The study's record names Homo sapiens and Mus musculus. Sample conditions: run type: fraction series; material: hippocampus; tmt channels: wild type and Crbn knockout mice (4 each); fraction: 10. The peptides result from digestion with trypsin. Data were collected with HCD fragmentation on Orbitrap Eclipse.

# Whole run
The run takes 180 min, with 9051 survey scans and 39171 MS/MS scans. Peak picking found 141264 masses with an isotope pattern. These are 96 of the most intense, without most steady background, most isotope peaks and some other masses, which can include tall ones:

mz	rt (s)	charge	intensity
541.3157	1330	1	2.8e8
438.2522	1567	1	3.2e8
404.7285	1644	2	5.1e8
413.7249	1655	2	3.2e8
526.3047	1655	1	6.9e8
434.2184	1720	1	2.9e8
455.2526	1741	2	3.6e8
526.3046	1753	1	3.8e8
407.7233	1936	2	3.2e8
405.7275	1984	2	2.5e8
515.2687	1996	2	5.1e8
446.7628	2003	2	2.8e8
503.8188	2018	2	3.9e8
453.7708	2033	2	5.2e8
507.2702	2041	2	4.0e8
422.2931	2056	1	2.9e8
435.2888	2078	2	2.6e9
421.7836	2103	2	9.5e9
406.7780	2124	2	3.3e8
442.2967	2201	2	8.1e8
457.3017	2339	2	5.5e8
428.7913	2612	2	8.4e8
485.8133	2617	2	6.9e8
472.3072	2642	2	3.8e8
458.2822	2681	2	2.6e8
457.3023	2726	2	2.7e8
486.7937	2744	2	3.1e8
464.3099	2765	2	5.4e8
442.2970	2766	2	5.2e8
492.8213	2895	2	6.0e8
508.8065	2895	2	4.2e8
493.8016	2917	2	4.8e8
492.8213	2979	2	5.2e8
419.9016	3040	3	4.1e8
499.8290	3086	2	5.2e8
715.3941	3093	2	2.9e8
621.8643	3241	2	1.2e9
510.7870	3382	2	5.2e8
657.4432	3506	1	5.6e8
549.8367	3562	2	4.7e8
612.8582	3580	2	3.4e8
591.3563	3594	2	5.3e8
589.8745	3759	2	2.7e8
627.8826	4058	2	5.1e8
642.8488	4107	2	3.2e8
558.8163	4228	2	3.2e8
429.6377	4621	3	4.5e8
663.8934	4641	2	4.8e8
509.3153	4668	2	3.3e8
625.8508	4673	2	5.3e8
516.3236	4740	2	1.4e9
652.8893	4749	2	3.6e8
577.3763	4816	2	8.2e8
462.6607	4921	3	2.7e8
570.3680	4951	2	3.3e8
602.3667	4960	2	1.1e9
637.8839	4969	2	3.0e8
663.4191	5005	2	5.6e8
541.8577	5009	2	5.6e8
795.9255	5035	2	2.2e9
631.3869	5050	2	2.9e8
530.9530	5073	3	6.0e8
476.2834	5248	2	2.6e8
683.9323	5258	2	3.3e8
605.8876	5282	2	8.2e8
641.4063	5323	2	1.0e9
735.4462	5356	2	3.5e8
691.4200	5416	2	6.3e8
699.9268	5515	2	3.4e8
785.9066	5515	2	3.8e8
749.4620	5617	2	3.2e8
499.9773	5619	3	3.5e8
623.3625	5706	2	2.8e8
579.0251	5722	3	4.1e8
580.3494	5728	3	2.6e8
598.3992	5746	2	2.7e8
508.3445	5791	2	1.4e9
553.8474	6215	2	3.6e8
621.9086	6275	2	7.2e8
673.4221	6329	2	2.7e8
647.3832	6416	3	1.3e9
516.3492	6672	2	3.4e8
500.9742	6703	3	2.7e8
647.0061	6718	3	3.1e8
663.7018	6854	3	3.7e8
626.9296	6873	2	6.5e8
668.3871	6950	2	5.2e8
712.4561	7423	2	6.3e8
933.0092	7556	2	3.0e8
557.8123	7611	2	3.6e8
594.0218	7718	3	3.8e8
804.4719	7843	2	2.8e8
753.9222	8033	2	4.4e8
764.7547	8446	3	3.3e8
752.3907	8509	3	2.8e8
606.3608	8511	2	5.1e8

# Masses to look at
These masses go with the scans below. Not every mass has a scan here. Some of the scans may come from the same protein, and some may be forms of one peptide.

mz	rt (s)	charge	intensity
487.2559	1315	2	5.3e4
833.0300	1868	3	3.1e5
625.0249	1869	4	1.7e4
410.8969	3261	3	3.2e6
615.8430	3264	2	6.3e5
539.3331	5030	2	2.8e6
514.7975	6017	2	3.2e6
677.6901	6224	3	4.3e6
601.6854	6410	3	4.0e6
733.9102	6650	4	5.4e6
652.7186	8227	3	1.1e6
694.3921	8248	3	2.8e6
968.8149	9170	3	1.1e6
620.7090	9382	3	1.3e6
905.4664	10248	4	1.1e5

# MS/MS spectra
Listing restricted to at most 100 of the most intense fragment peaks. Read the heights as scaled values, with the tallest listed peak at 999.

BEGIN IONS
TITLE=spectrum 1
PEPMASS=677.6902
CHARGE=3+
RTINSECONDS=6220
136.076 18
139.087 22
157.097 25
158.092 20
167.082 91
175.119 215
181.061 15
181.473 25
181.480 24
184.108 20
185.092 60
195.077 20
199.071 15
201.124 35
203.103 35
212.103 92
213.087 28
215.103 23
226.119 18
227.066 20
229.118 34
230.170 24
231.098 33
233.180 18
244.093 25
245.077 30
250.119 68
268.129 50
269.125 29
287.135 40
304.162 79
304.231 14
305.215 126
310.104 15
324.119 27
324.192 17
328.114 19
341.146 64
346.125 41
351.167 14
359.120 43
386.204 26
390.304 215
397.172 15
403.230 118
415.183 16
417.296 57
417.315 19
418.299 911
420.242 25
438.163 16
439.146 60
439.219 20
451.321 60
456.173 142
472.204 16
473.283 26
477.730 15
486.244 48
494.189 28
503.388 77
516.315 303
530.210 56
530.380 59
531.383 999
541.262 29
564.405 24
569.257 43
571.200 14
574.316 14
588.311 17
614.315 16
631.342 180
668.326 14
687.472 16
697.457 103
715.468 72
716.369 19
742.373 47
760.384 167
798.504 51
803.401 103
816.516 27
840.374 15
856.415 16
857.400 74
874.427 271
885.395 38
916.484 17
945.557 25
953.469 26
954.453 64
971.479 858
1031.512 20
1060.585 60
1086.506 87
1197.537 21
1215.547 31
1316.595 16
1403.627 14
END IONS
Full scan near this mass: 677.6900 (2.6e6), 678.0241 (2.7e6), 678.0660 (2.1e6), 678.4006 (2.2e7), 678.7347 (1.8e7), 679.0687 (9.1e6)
Plausible peptides:
- (tmtpro)-IIPSTEDPNEDIVER 99%
From: Immunoglobulin J chain (Jchain, P01592)
Peak assignments: internal PS-CO 157.097, y1-NH3 158.092, internal PS-H2O 167.082, y1 175.119, internal PN-CO 184.108, internal PS 185.092, internal DI-CO 201.124, internal TE-CO 203.103, internal PN 212.103, internal DP 213.087, internal ED-H2O 227.066, internal DI 229.118, internal TE 231.098, internal NE 244.093, internal ED 245.077, y2-NH3 287.135, y2 304.162, intact tag 305.215, internal TED-H2O 328.114, internal PNE 341.146, internal TED 346.125, internal NED 359.120, y3-NH3 386.204, a1 390.304, y3 403.230, internal PSTE 415.183, b1 418.299, internal EDPN 456.173, internal NEDI 472.204, y8-NH3++ 477.730, y8++ 486.244, a2 503.388, y4 516.315, internal PSTED 530.210, b2 531.383, internal PNEDI 569.257, y5-NH3 614.315, y5 631.342, internal PNEDIV 668.326, a4 687.472, b4-H2O 697.457, b4 715.468, y6-H2O 742.373, y6 760.384, b5-H2O 798.504, b5 816.516, y7-H2O 856.415, y7-NH3 857.400, y7 874.427, b6 945.557, y8-H2O 953.469, y8-NH3 954.453, y8 971.479, b7 1060.585, y9 1086.506, y10-H2O 1197.537, y10 1215.547, y11 1316.595, y12 1403.627

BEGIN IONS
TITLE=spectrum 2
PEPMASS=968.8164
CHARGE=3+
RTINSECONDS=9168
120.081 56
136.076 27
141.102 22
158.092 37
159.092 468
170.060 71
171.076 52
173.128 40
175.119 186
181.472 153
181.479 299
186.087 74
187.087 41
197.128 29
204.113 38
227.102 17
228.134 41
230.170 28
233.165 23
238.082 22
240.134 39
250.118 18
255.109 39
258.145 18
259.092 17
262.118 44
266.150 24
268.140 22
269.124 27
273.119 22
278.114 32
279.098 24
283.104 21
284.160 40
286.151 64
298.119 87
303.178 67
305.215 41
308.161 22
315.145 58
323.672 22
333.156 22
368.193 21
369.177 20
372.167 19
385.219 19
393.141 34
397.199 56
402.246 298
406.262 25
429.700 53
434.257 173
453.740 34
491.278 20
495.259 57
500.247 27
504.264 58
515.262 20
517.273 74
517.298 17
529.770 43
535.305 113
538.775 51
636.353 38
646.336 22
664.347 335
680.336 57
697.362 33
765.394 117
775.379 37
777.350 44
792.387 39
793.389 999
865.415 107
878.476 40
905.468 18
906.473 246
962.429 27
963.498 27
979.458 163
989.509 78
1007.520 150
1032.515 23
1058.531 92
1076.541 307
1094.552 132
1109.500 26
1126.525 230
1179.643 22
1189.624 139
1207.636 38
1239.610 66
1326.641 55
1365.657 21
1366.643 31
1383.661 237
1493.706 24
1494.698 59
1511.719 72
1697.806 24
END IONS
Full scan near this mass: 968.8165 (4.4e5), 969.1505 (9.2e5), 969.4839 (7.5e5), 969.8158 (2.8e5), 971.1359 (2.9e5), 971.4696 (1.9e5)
Plausible peptides:
- (tmtpro)-ETEEITSLWQGSLFNANYDVQR 99%
From: LRP chaperone MESD (Mesd, Q9ERE7)
Peak assignments: Imm-F 120.081, Imm-Y 136.076, y1-NH3 158.092, Imm-W 159.092, y1 175.119, internal QG 186.087, internal VQ 228.134, internal GSL-H2O 240.134, internal NY-CO 250.118, internal QGS-H2O 255.109, internal GSL 258.145, internal EE 259.092, internal FN 262.118, internal QGS 273.119, internal NY 278.114, internal YD 279.098, y2-NH3 286.151, y2 303.178, intact tag 305.215, internal WQ 315.145, internal FNA 333.156, internal WQG 372.167, y3-NH3 385.219, internal NYD 393.141, y3 402.246, a1 406.262, b1 434.257, y4-NH3 500.247, internal SLWQ 515.262, y4 517.273, b2-H2O 517.298, b2 535.305, a3 636.353, b3-H2O 646.336, b3 664.347, y5 680.336, a4 765.394, b4-H2O 775.379, y6-NH3 777.350, b4 793.389, y7 865.415, a5 878.476, b5 906.473, y8-NH3 962.429, y8 979.458, b6-H2O 989.509, b6 1007.520, b7-H2O 1076.541, b7 1094.552, y9-NH3 1109.500, y9 1126.525, a8 1179.643, b8-H2O 1189.624, b8 1207.636, y10 1239.610, y11 1326.641, y12-H2O 1365.657, y12-NH3 1366.643, y12 1383.661, y13-H2O 1493.706, y13-NH3 1494.698, y13 1511.719, y14 1697.806

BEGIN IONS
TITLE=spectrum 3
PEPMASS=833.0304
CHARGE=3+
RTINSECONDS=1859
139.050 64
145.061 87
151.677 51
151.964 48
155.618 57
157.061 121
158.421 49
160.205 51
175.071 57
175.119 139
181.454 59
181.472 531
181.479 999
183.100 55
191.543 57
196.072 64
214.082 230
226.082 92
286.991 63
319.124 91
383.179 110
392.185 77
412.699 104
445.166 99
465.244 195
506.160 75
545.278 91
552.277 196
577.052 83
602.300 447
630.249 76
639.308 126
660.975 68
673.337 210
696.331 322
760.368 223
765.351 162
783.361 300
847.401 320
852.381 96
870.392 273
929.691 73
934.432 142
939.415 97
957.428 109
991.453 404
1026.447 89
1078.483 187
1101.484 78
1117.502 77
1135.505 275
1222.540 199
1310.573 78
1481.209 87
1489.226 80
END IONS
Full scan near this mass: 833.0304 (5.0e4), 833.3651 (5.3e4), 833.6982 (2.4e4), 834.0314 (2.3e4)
Plausible peptides:
- (tmtpro)-C(cam)SSGSSSSGSSSGSGSSSAGGGGAGAR 99%
From: Golgin subfamily A member 7B (GOLGA7B, Q9D428)
Peak assignments: internal SG 145.061, internal SS-H2O 157.061, internal SS 175.071, y1 175.119, internal SSGS 319.124, b1 465.244, y7 545.278, b2 552.277, y8 602.300, b3 639.308, y9 673.337, b4 696.331, y10 760.368, b5-H2O 765.351, b5 783.361, y11 847.401, b6-H2O 852.381, b6 870.392, y12 934.432, b7-H2O 939.415, b7 957.428, y13 991.453, b8-H2O 1026.447, y14 1078.483, b9 1101.484, y15-H2O 1117.502, y15 1135.505, y16 1222.540

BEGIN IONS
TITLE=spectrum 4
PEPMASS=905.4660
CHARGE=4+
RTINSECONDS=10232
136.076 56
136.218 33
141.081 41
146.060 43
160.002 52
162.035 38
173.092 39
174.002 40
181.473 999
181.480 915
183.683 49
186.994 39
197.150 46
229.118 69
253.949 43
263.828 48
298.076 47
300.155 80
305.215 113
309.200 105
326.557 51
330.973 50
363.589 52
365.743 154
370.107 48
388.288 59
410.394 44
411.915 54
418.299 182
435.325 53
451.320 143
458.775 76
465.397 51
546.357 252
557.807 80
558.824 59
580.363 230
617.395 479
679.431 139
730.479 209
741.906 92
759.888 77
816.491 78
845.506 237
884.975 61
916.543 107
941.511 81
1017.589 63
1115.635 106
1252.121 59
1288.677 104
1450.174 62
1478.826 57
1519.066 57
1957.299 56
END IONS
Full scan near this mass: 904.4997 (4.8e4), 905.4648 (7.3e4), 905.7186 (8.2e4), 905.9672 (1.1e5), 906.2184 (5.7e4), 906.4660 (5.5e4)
Plausible peptides:
- (tmtpro)-IQAIDATDSC(cam)IMDIGLDHMVGLEHVEK(tmtpro) 99%
From: ATP synthase subunit s, mitochondrial (Dmac2l, Q9CRA7)
Peak assignments: internal AID 300.155, intact tag 305.215, b1 418.299, y1 451.320, b2 546.357, y2 580.363, b3 617.395, y3 679.431, b4 730.479, y10++ 741.906, y4 816.491, b5 845.506, b6 916.543, b7 1017.589, y7 1115.635

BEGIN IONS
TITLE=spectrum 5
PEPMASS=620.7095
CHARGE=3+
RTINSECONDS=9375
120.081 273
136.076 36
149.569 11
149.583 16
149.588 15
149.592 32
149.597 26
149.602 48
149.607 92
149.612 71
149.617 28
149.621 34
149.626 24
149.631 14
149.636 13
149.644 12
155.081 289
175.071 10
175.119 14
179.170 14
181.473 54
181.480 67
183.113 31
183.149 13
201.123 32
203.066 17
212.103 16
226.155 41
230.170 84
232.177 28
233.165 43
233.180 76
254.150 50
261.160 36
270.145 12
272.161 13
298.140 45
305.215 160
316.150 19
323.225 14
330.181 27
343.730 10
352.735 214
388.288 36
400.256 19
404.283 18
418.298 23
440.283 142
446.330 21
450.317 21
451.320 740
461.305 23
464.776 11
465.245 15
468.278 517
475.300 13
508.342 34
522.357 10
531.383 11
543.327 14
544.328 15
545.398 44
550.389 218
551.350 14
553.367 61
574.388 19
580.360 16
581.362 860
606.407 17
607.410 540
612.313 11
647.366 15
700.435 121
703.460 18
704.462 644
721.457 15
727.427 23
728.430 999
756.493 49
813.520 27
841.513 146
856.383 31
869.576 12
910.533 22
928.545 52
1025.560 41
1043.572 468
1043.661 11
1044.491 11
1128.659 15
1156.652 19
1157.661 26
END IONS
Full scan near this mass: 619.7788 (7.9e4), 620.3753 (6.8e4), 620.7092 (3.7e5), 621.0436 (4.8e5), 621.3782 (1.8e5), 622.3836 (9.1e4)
Plausible peptides:
- (tmtpro)-YLFLSDLPGVK(tmtpro) 99%
From: ATP synthase subunit s, mitochondrial (Dmac2l, Q9CRA7)
Peak assignments: Imm-F 120.081, Imm-Y 136.076, internal PG 155.081, internal SD-CO 175.071, internal LS-H2O 183.113, internal LS 201.123, internal SD 203.066, internal LF-CO 233.165, internal PGV 254.150, internal LF 261.160, internal LSD-H2O 298.140, intact tag 305.215, internal LSD 316.150, y4++ 352.735, a1 440.283, y1 451.320, b1 468.278, y2 550.389, a2 553.367, b2 581.362, y3 607.410, a3 700.435, y4 704.462, b3 728.430, a4 813.520, b4 841.513, b5-H2O 910.533, b5 928.545, b6-H2O 1025.560, b6 1043.572, a7 1128.659, b7 1156.652, b7 iso1 1157.661

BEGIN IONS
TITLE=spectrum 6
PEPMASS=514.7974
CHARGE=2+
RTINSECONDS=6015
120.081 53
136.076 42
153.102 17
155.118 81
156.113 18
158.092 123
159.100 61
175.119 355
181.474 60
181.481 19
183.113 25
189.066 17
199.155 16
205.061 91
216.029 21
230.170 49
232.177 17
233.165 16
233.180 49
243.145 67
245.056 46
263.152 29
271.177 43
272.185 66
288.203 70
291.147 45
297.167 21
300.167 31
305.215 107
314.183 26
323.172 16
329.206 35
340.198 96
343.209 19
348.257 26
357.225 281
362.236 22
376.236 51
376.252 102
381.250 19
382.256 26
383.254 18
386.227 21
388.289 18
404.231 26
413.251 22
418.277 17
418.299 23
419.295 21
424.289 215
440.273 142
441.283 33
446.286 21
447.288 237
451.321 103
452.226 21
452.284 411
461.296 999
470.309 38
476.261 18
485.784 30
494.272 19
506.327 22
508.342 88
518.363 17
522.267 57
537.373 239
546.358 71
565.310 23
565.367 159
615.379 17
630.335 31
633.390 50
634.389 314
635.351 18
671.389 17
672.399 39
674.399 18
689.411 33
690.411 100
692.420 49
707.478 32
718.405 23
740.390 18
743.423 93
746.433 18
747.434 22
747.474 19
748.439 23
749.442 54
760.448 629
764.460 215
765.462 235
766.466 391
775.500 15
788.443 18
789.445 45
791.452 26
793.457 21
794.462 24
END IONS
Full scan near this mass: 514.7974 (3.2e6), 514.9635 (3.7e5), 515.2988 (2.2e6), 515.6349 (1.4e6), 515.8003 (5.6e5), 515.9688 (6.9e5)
Plausible peptides: unknown

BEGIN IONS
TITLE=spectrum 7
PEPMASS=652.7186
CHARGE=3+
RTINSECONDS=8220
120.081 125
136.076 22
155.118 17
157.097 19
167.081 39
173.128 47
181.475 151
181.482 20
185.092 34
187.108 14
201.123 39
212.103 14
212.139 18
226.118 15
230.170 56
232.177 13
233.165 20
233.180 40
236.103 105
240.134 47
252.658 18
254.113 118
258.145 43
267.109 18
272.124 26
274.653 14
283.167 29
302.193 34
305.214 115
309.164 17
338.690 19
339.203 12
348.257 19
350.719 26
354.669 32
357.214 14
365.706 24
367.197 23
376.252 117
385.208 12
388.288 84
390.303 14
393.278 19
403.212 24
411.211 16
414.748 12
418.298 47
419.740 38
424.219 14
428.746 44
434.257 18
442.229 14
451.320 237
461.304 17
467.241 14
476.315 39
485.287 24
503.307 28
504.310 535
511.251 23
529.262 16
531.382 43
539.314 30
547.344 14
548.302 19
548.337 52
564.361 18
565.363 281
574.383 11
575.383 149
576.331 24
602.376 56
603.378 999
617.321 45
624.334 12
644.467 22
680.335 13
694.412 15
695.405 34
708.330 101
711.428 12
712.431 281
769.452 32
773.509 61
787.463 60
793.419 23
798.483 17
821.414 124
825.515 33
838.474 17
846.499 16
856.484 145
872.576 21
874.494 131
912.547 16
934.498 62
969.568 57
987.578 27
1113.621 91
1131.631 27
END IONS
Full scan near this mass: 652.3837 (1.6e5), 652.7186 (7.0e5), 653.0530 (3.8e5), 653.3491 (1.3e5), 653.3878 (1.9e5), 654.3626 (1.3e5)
Plausible peptides:
- (tmtpro)-AQVPSSLGSLFNK(tmtpro) 99%
From: Armadillo repeat-containing X-linked protein 3 (Armcx3, Q8BHS6)
Peak assignments: Imm-F 120.081, internal PS-CO 157.097, internal PS-H2O 167.081, internal SL-CO 173.128, internal PS 185.092, internal SL 201.123, internal SLG-H2O 240.134, internal PSS-H2O 254.113, internal SLG 258.145, internal PSS 272.124, intact tag 305.214, a1 348.257, b1 376.252, internal PSSL 385.208, internal PSSLG 442.229, y1 451.320, a2 476.315, y6++ 485.287, b2 504.310, internal PSSLGS 529.262, y2-NH3 548.337, y2 565.363, a3 575.383, b3 603.378, y3-NH3 695.405, y3 712.431, b5-H2O 769.452, b5 787.463, y4 825.515, a6 846.499, b6-H2O 856.484, b6 874.494, y5 912.547, y6 969.568, b7 987.578, b9-H2O 1113.621, b9 1131.631

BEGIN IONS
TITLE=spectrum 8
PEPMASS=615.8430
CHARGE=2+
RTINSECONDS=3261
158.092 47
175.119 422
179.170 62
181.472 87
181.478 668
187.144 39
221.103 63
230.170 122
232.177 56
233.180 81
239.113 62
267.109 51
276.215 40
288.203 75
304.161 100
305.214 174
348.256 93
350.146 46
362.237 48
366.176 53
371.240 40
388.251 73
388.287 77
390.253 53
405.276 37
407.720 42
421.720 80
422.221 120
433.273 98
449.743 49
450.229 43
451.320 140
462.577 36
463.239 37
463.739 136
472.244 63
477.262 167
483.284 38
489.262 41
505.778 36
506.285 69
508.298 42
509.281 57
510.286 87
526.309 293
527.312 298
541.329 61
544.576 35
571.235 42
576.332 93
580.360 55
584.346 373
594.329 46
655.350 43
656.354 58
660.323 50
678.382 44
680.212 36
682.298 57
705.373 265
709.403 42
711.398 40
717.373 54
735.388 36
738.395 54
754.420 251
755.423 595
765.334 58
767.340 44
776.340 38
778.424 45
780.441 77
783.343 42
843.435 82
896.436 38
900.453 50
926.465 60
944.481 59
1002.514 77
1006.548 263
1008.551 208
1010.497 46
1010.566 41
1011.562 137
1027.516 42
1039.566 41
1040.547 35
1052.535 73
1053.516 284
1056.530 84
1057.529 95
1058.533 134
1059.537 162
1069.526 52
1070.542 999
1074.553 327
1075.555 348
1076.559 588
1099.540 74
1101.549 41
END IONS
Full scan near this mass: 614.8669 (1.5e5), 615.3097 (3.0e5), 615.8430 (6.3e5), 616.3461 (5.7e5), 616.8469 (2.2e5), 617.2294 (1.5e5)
Plausible peptides:
- (tmtpro)-GDVEHTIR 99%
From: GMP reductase 2 (Gmpr2, Q99L27)
Peak assignments: y1-NH3 158.092, y1 175.119, y2 288.203, intact tag 305.214, b1 362.237, y3-H2O 371.240, b5++ 421.720, b6-H2O++ 463.239, b6++ 472.244, b2 477.262, y4-H2O 508.298, y4-NH3 509.281, y4 526.309, b3 576.332, y5 655.350, b4 705.373, y6 754.420

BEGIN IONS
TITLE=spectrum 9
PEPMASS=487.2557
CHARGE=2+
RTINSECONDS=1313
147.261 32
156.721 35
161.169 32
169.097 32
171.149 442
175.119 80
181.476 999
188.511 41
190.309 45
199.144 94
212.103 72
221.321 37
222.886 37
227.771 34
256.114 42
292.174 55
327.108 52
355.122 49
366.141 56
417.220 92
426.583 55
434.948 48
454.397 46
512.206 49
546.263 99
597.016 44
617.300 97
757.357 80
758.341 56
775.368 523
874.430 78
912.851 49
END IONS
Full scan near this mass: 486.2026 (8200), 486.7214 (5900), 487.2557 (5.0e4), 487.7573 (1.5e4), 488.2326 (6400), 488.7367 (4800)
Plausible peptides: no confident match

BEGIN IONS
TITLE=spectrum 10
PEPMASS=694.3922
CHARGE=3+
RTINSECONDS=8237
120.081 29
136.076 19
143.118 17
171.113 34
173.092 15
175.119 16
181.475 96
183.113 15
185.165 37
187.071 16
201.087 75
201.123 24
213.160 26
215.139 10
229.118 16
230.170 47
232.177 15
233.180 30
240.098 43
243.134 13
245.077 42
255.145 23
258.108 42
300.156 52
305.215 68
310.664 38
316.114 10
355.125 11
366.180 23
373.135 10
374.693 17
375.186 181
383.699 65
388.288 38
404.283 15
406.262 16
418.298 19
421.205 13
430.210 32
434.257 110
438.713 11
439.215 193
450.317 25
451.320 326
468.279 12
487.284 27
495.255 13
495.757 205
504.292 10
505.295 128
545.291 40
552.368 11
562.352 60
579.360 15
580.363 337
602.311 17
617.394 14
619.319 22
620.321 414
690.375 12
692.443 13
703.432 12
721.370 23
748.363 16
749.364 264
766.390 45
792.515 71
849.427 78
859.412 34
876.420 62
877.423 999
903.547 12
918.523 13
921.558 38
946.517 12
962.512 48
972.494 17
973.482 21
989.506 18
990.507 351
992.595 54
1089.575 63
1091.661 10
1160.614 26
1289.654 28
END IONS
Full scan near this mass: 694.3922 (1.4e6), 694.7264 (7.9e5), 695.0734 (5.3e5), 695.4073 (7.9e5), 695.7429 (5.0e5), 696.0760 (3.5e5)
Plausible peptides:
- (tmtpro)-EADEQLVAEVIEK(tmtpro) 99%
From: Transforming acidic coiled-coil-containing protein 1 (Tacc1, Q6Y685)
Peak assignments: internal VA-CO 143.118, internal VA 171.113, internal AE-CO 173.092, internal LV-CO 185.165, internal AD 187.071, internal AE 201.087, internal EV-CO 201.123, internal LV 213.160, internal IE-CO 215.139, internal EV 229.118, internal EQ-H2O 240.098, internal IE 243.134, internal DE 245.077, internal EQ 258.108, internal VAE 300.156, intact tag 305.215, internal ADE 316.114, internal DEQ-H2O 355.125, internal DEQ 373.135, a1 406.262, b1 434.257, y1 451.320, b2-H2O 487.284, b2 505.295, y2-H2O 562.352, y2 580.363, b3-H2O 602.311, b3 620.321, a4 721.370, b4 749.364, y4 792.515, a5 849.427, b5-H2O 859.412, b5 877.423, y5-H2O 903.547, y5 921.558, a6 962.512, b6-H2O 972.494, b6-NH3 973.482, b6 990.507, y6 992.595, b7 1089.575, y7 1091.661, b8 1160.614, b9 1289.654

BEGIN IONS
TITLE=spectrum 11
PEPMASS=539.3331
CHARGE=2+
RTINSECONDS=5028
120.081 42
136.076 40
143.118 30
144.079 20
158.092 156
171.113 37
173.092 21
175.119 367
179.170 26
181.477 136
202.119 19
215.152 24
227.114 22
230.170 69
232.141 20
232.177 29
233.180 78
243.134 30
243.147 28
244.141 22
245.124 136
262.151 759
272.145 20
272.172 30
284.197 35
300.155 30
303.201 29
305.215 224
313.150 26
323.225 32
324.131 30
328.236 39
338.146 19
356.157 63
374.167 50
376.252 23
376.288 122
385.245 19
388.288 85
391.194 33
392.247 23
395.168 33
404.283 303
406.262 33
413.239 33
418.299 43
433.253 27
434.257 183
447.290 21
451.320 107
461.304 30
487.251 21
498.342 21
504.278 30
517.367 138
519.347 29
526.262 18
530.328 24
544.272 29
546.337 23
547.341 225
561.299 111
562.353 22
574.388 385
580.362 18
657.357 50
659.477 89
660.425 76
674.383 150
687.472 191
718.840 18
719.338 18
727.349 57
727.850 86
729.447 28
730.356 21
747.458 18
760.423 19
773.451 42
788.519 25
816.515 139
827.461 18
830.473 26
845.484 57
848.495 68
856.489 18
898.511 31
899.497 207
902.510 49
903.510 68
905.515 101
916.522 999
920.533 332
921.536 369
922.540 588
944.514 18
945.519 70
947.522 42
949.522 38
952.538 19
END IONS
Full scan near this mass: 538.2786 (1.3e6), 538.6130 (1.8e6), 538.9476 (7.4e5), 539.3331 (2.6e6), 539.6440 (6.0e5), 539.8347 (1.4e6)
Plausible peptides:
- (tmtpro)-VLGIESR 99%
From: Armadillo repeat-containing X-linked protein 3 (Armcx3, Q8BHS6)
Peak assignments: y1-NH3 158.092, y1 175.119, y2-H2O 244.141, y2-NH3 245.124, y2 262.151, y5-H2O++ 272.145, internal LGI 284.197, internal GIE 300.155, intact tag 305.215, y3-NH3 374.167, a1 376.288, y3 391.194, b1 404.283, internal LGIE 413.239, y4-NH3 487.251, y4 504.278, b2 517.367, prec-H2O++ 530.328, y5-NH3 544.272, y5 561.299, b3 574.388, y6-NH3 657.357, a4 659.477, y6 674.383, b4 687.472, a5 788.519, b5 816.515

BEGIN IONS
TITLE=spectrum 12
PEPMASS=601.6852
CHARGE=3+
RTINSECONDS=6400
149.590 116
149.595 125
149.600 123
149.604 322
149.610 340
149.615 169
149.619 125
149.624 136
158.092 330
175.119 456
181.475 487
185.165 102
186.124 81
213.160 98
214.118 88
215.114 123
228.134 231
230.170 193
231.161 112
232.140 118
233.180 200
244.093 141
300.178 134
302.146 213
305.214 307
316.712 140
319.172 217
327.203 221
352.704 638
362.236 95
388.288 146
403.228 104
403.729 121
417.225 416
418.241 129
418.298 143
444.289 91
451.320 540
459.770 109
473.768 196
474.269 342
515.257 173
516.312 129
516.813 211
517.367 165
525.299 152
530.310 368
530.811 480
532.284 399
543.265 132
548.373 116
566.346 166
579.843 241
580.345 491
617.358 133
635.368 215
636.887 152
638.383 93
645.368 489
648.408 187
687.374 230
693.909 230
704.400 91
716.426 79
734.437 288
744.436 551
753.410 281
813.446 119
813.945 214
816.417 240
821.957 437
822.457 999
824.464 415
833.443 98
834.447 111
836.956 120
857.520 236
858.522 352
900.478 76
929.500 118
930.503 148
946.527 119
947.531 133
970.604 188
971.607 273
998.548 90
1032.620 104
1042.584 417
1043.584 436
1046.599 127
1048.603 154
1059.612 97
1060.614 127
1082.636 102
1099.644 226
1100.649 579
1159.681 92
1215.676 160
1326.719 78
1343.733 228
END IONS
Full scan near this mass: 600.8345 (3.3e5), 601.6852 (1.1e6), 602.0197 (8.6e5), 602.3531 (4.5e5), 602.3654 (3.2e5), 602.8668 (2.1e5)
Plausible peptides:
- (tmtpro)-RQDELIVLNVSGR 99%
From: A-type voltage-gated potassium channel KCND3 (Kcnd3, Q9Z0V1)
Peak assignments: y1-NH3 158.092, y1 175.119, y2-NH3 215.114, b1++ 231.161, y2 232.140, y3-NH3 302.146, intact tag 305.214, y3 319.172, internal VLN 327.203, b3++ 352.704, b4++ 417.225, y4 418.241, b5++ 473.768, y5-NH3 515.257, b6++ 530.310, b6++ iso1 530.811, y5 532.284, b7++ 579.843, y6 645.368, b3-NH3 687.374, b3 704.400, y7 744.436, b4-NH3 816.417, b4 833.443, y8 857.520, b5-NH3 929.500, b5 946.527, b5 iso1 947.531, y9 970.604, b6-NH3 1042.584, b6-NH3 iso1 1043.584, b6 1059.612, b6 iso1 1060.614, y10 1099.644

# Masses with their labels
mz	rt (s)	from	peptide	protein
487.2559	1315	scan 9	unknown	-
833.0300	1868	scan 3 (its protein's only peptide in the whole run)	(tmtpro)-C(cam)SSGSSSSGSSSGSGSSSAGGGGAGAR	GOLGA7B (rests on one peptide)
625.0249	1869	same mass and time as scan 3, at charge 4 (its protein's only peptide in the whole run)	(tmtpro)-C(cam)SSGSSSSGSSSGSGSSSAGGGGAGAR	GOLGA7B (rests on one peptide)
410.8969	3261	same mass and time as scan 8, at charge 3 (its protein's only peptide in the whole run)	(tmtpro)-GDVEHTIR	Gmpr2 (rests on one peptide)
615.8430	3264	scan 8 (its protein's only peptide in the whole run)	(tmtpro)-GDVEHTIR	Gmpr2 (rests on one peptide)
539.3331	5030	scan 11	(tmtpro)-VLGIESR	Armcx3
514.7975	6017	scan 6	unknown	-
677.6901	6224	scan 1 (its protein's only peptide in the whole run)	(tmtpro)-IIPSTEDPNEDIVER	Jchain (rests on one peptide)
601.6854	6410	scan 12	(tmtpro)-RQDELIVLNVSGR	Kcnd3
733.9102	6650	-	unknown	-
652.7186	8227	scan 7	(tmtpro)-AQVPSSLGSLFNK(tmtpro)	Armcx3
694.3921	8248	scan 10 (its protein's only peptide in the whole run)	(tmtpro)-EADEQLVAEVIEK(tmtpro)	Tacc1 (rests on one peptide)
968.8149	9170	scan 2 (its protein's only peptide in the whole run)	(tmtpro)-ETEEITSLWQGSLFNANYDVQR	Mesd (rests on one peptide)
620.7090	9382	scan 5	(tmtpro)-YLFLSDLPGVK(tmtpro)	Dmac2l
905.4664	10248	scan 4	(tmtpro)-IQAIDATDSC(cam)IMDIGLDHMVGLEHVEK(tmtpro)	Dmac2l

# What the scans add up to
- Scans 4 and 5: 2 peptides of ATP synthase subunit s, mitochondrial (Dmac2l, Q9CRA7). These scans cover residues 87-113 and 167-177 of its 200 residues.
- Scans 7 and 11: 2 peptides of Armadillo repeat-containing X-linked protein 3 (Armcx3, Q8BHS6). These scans cover residues 283-295 and 347-353 of its 379 residues.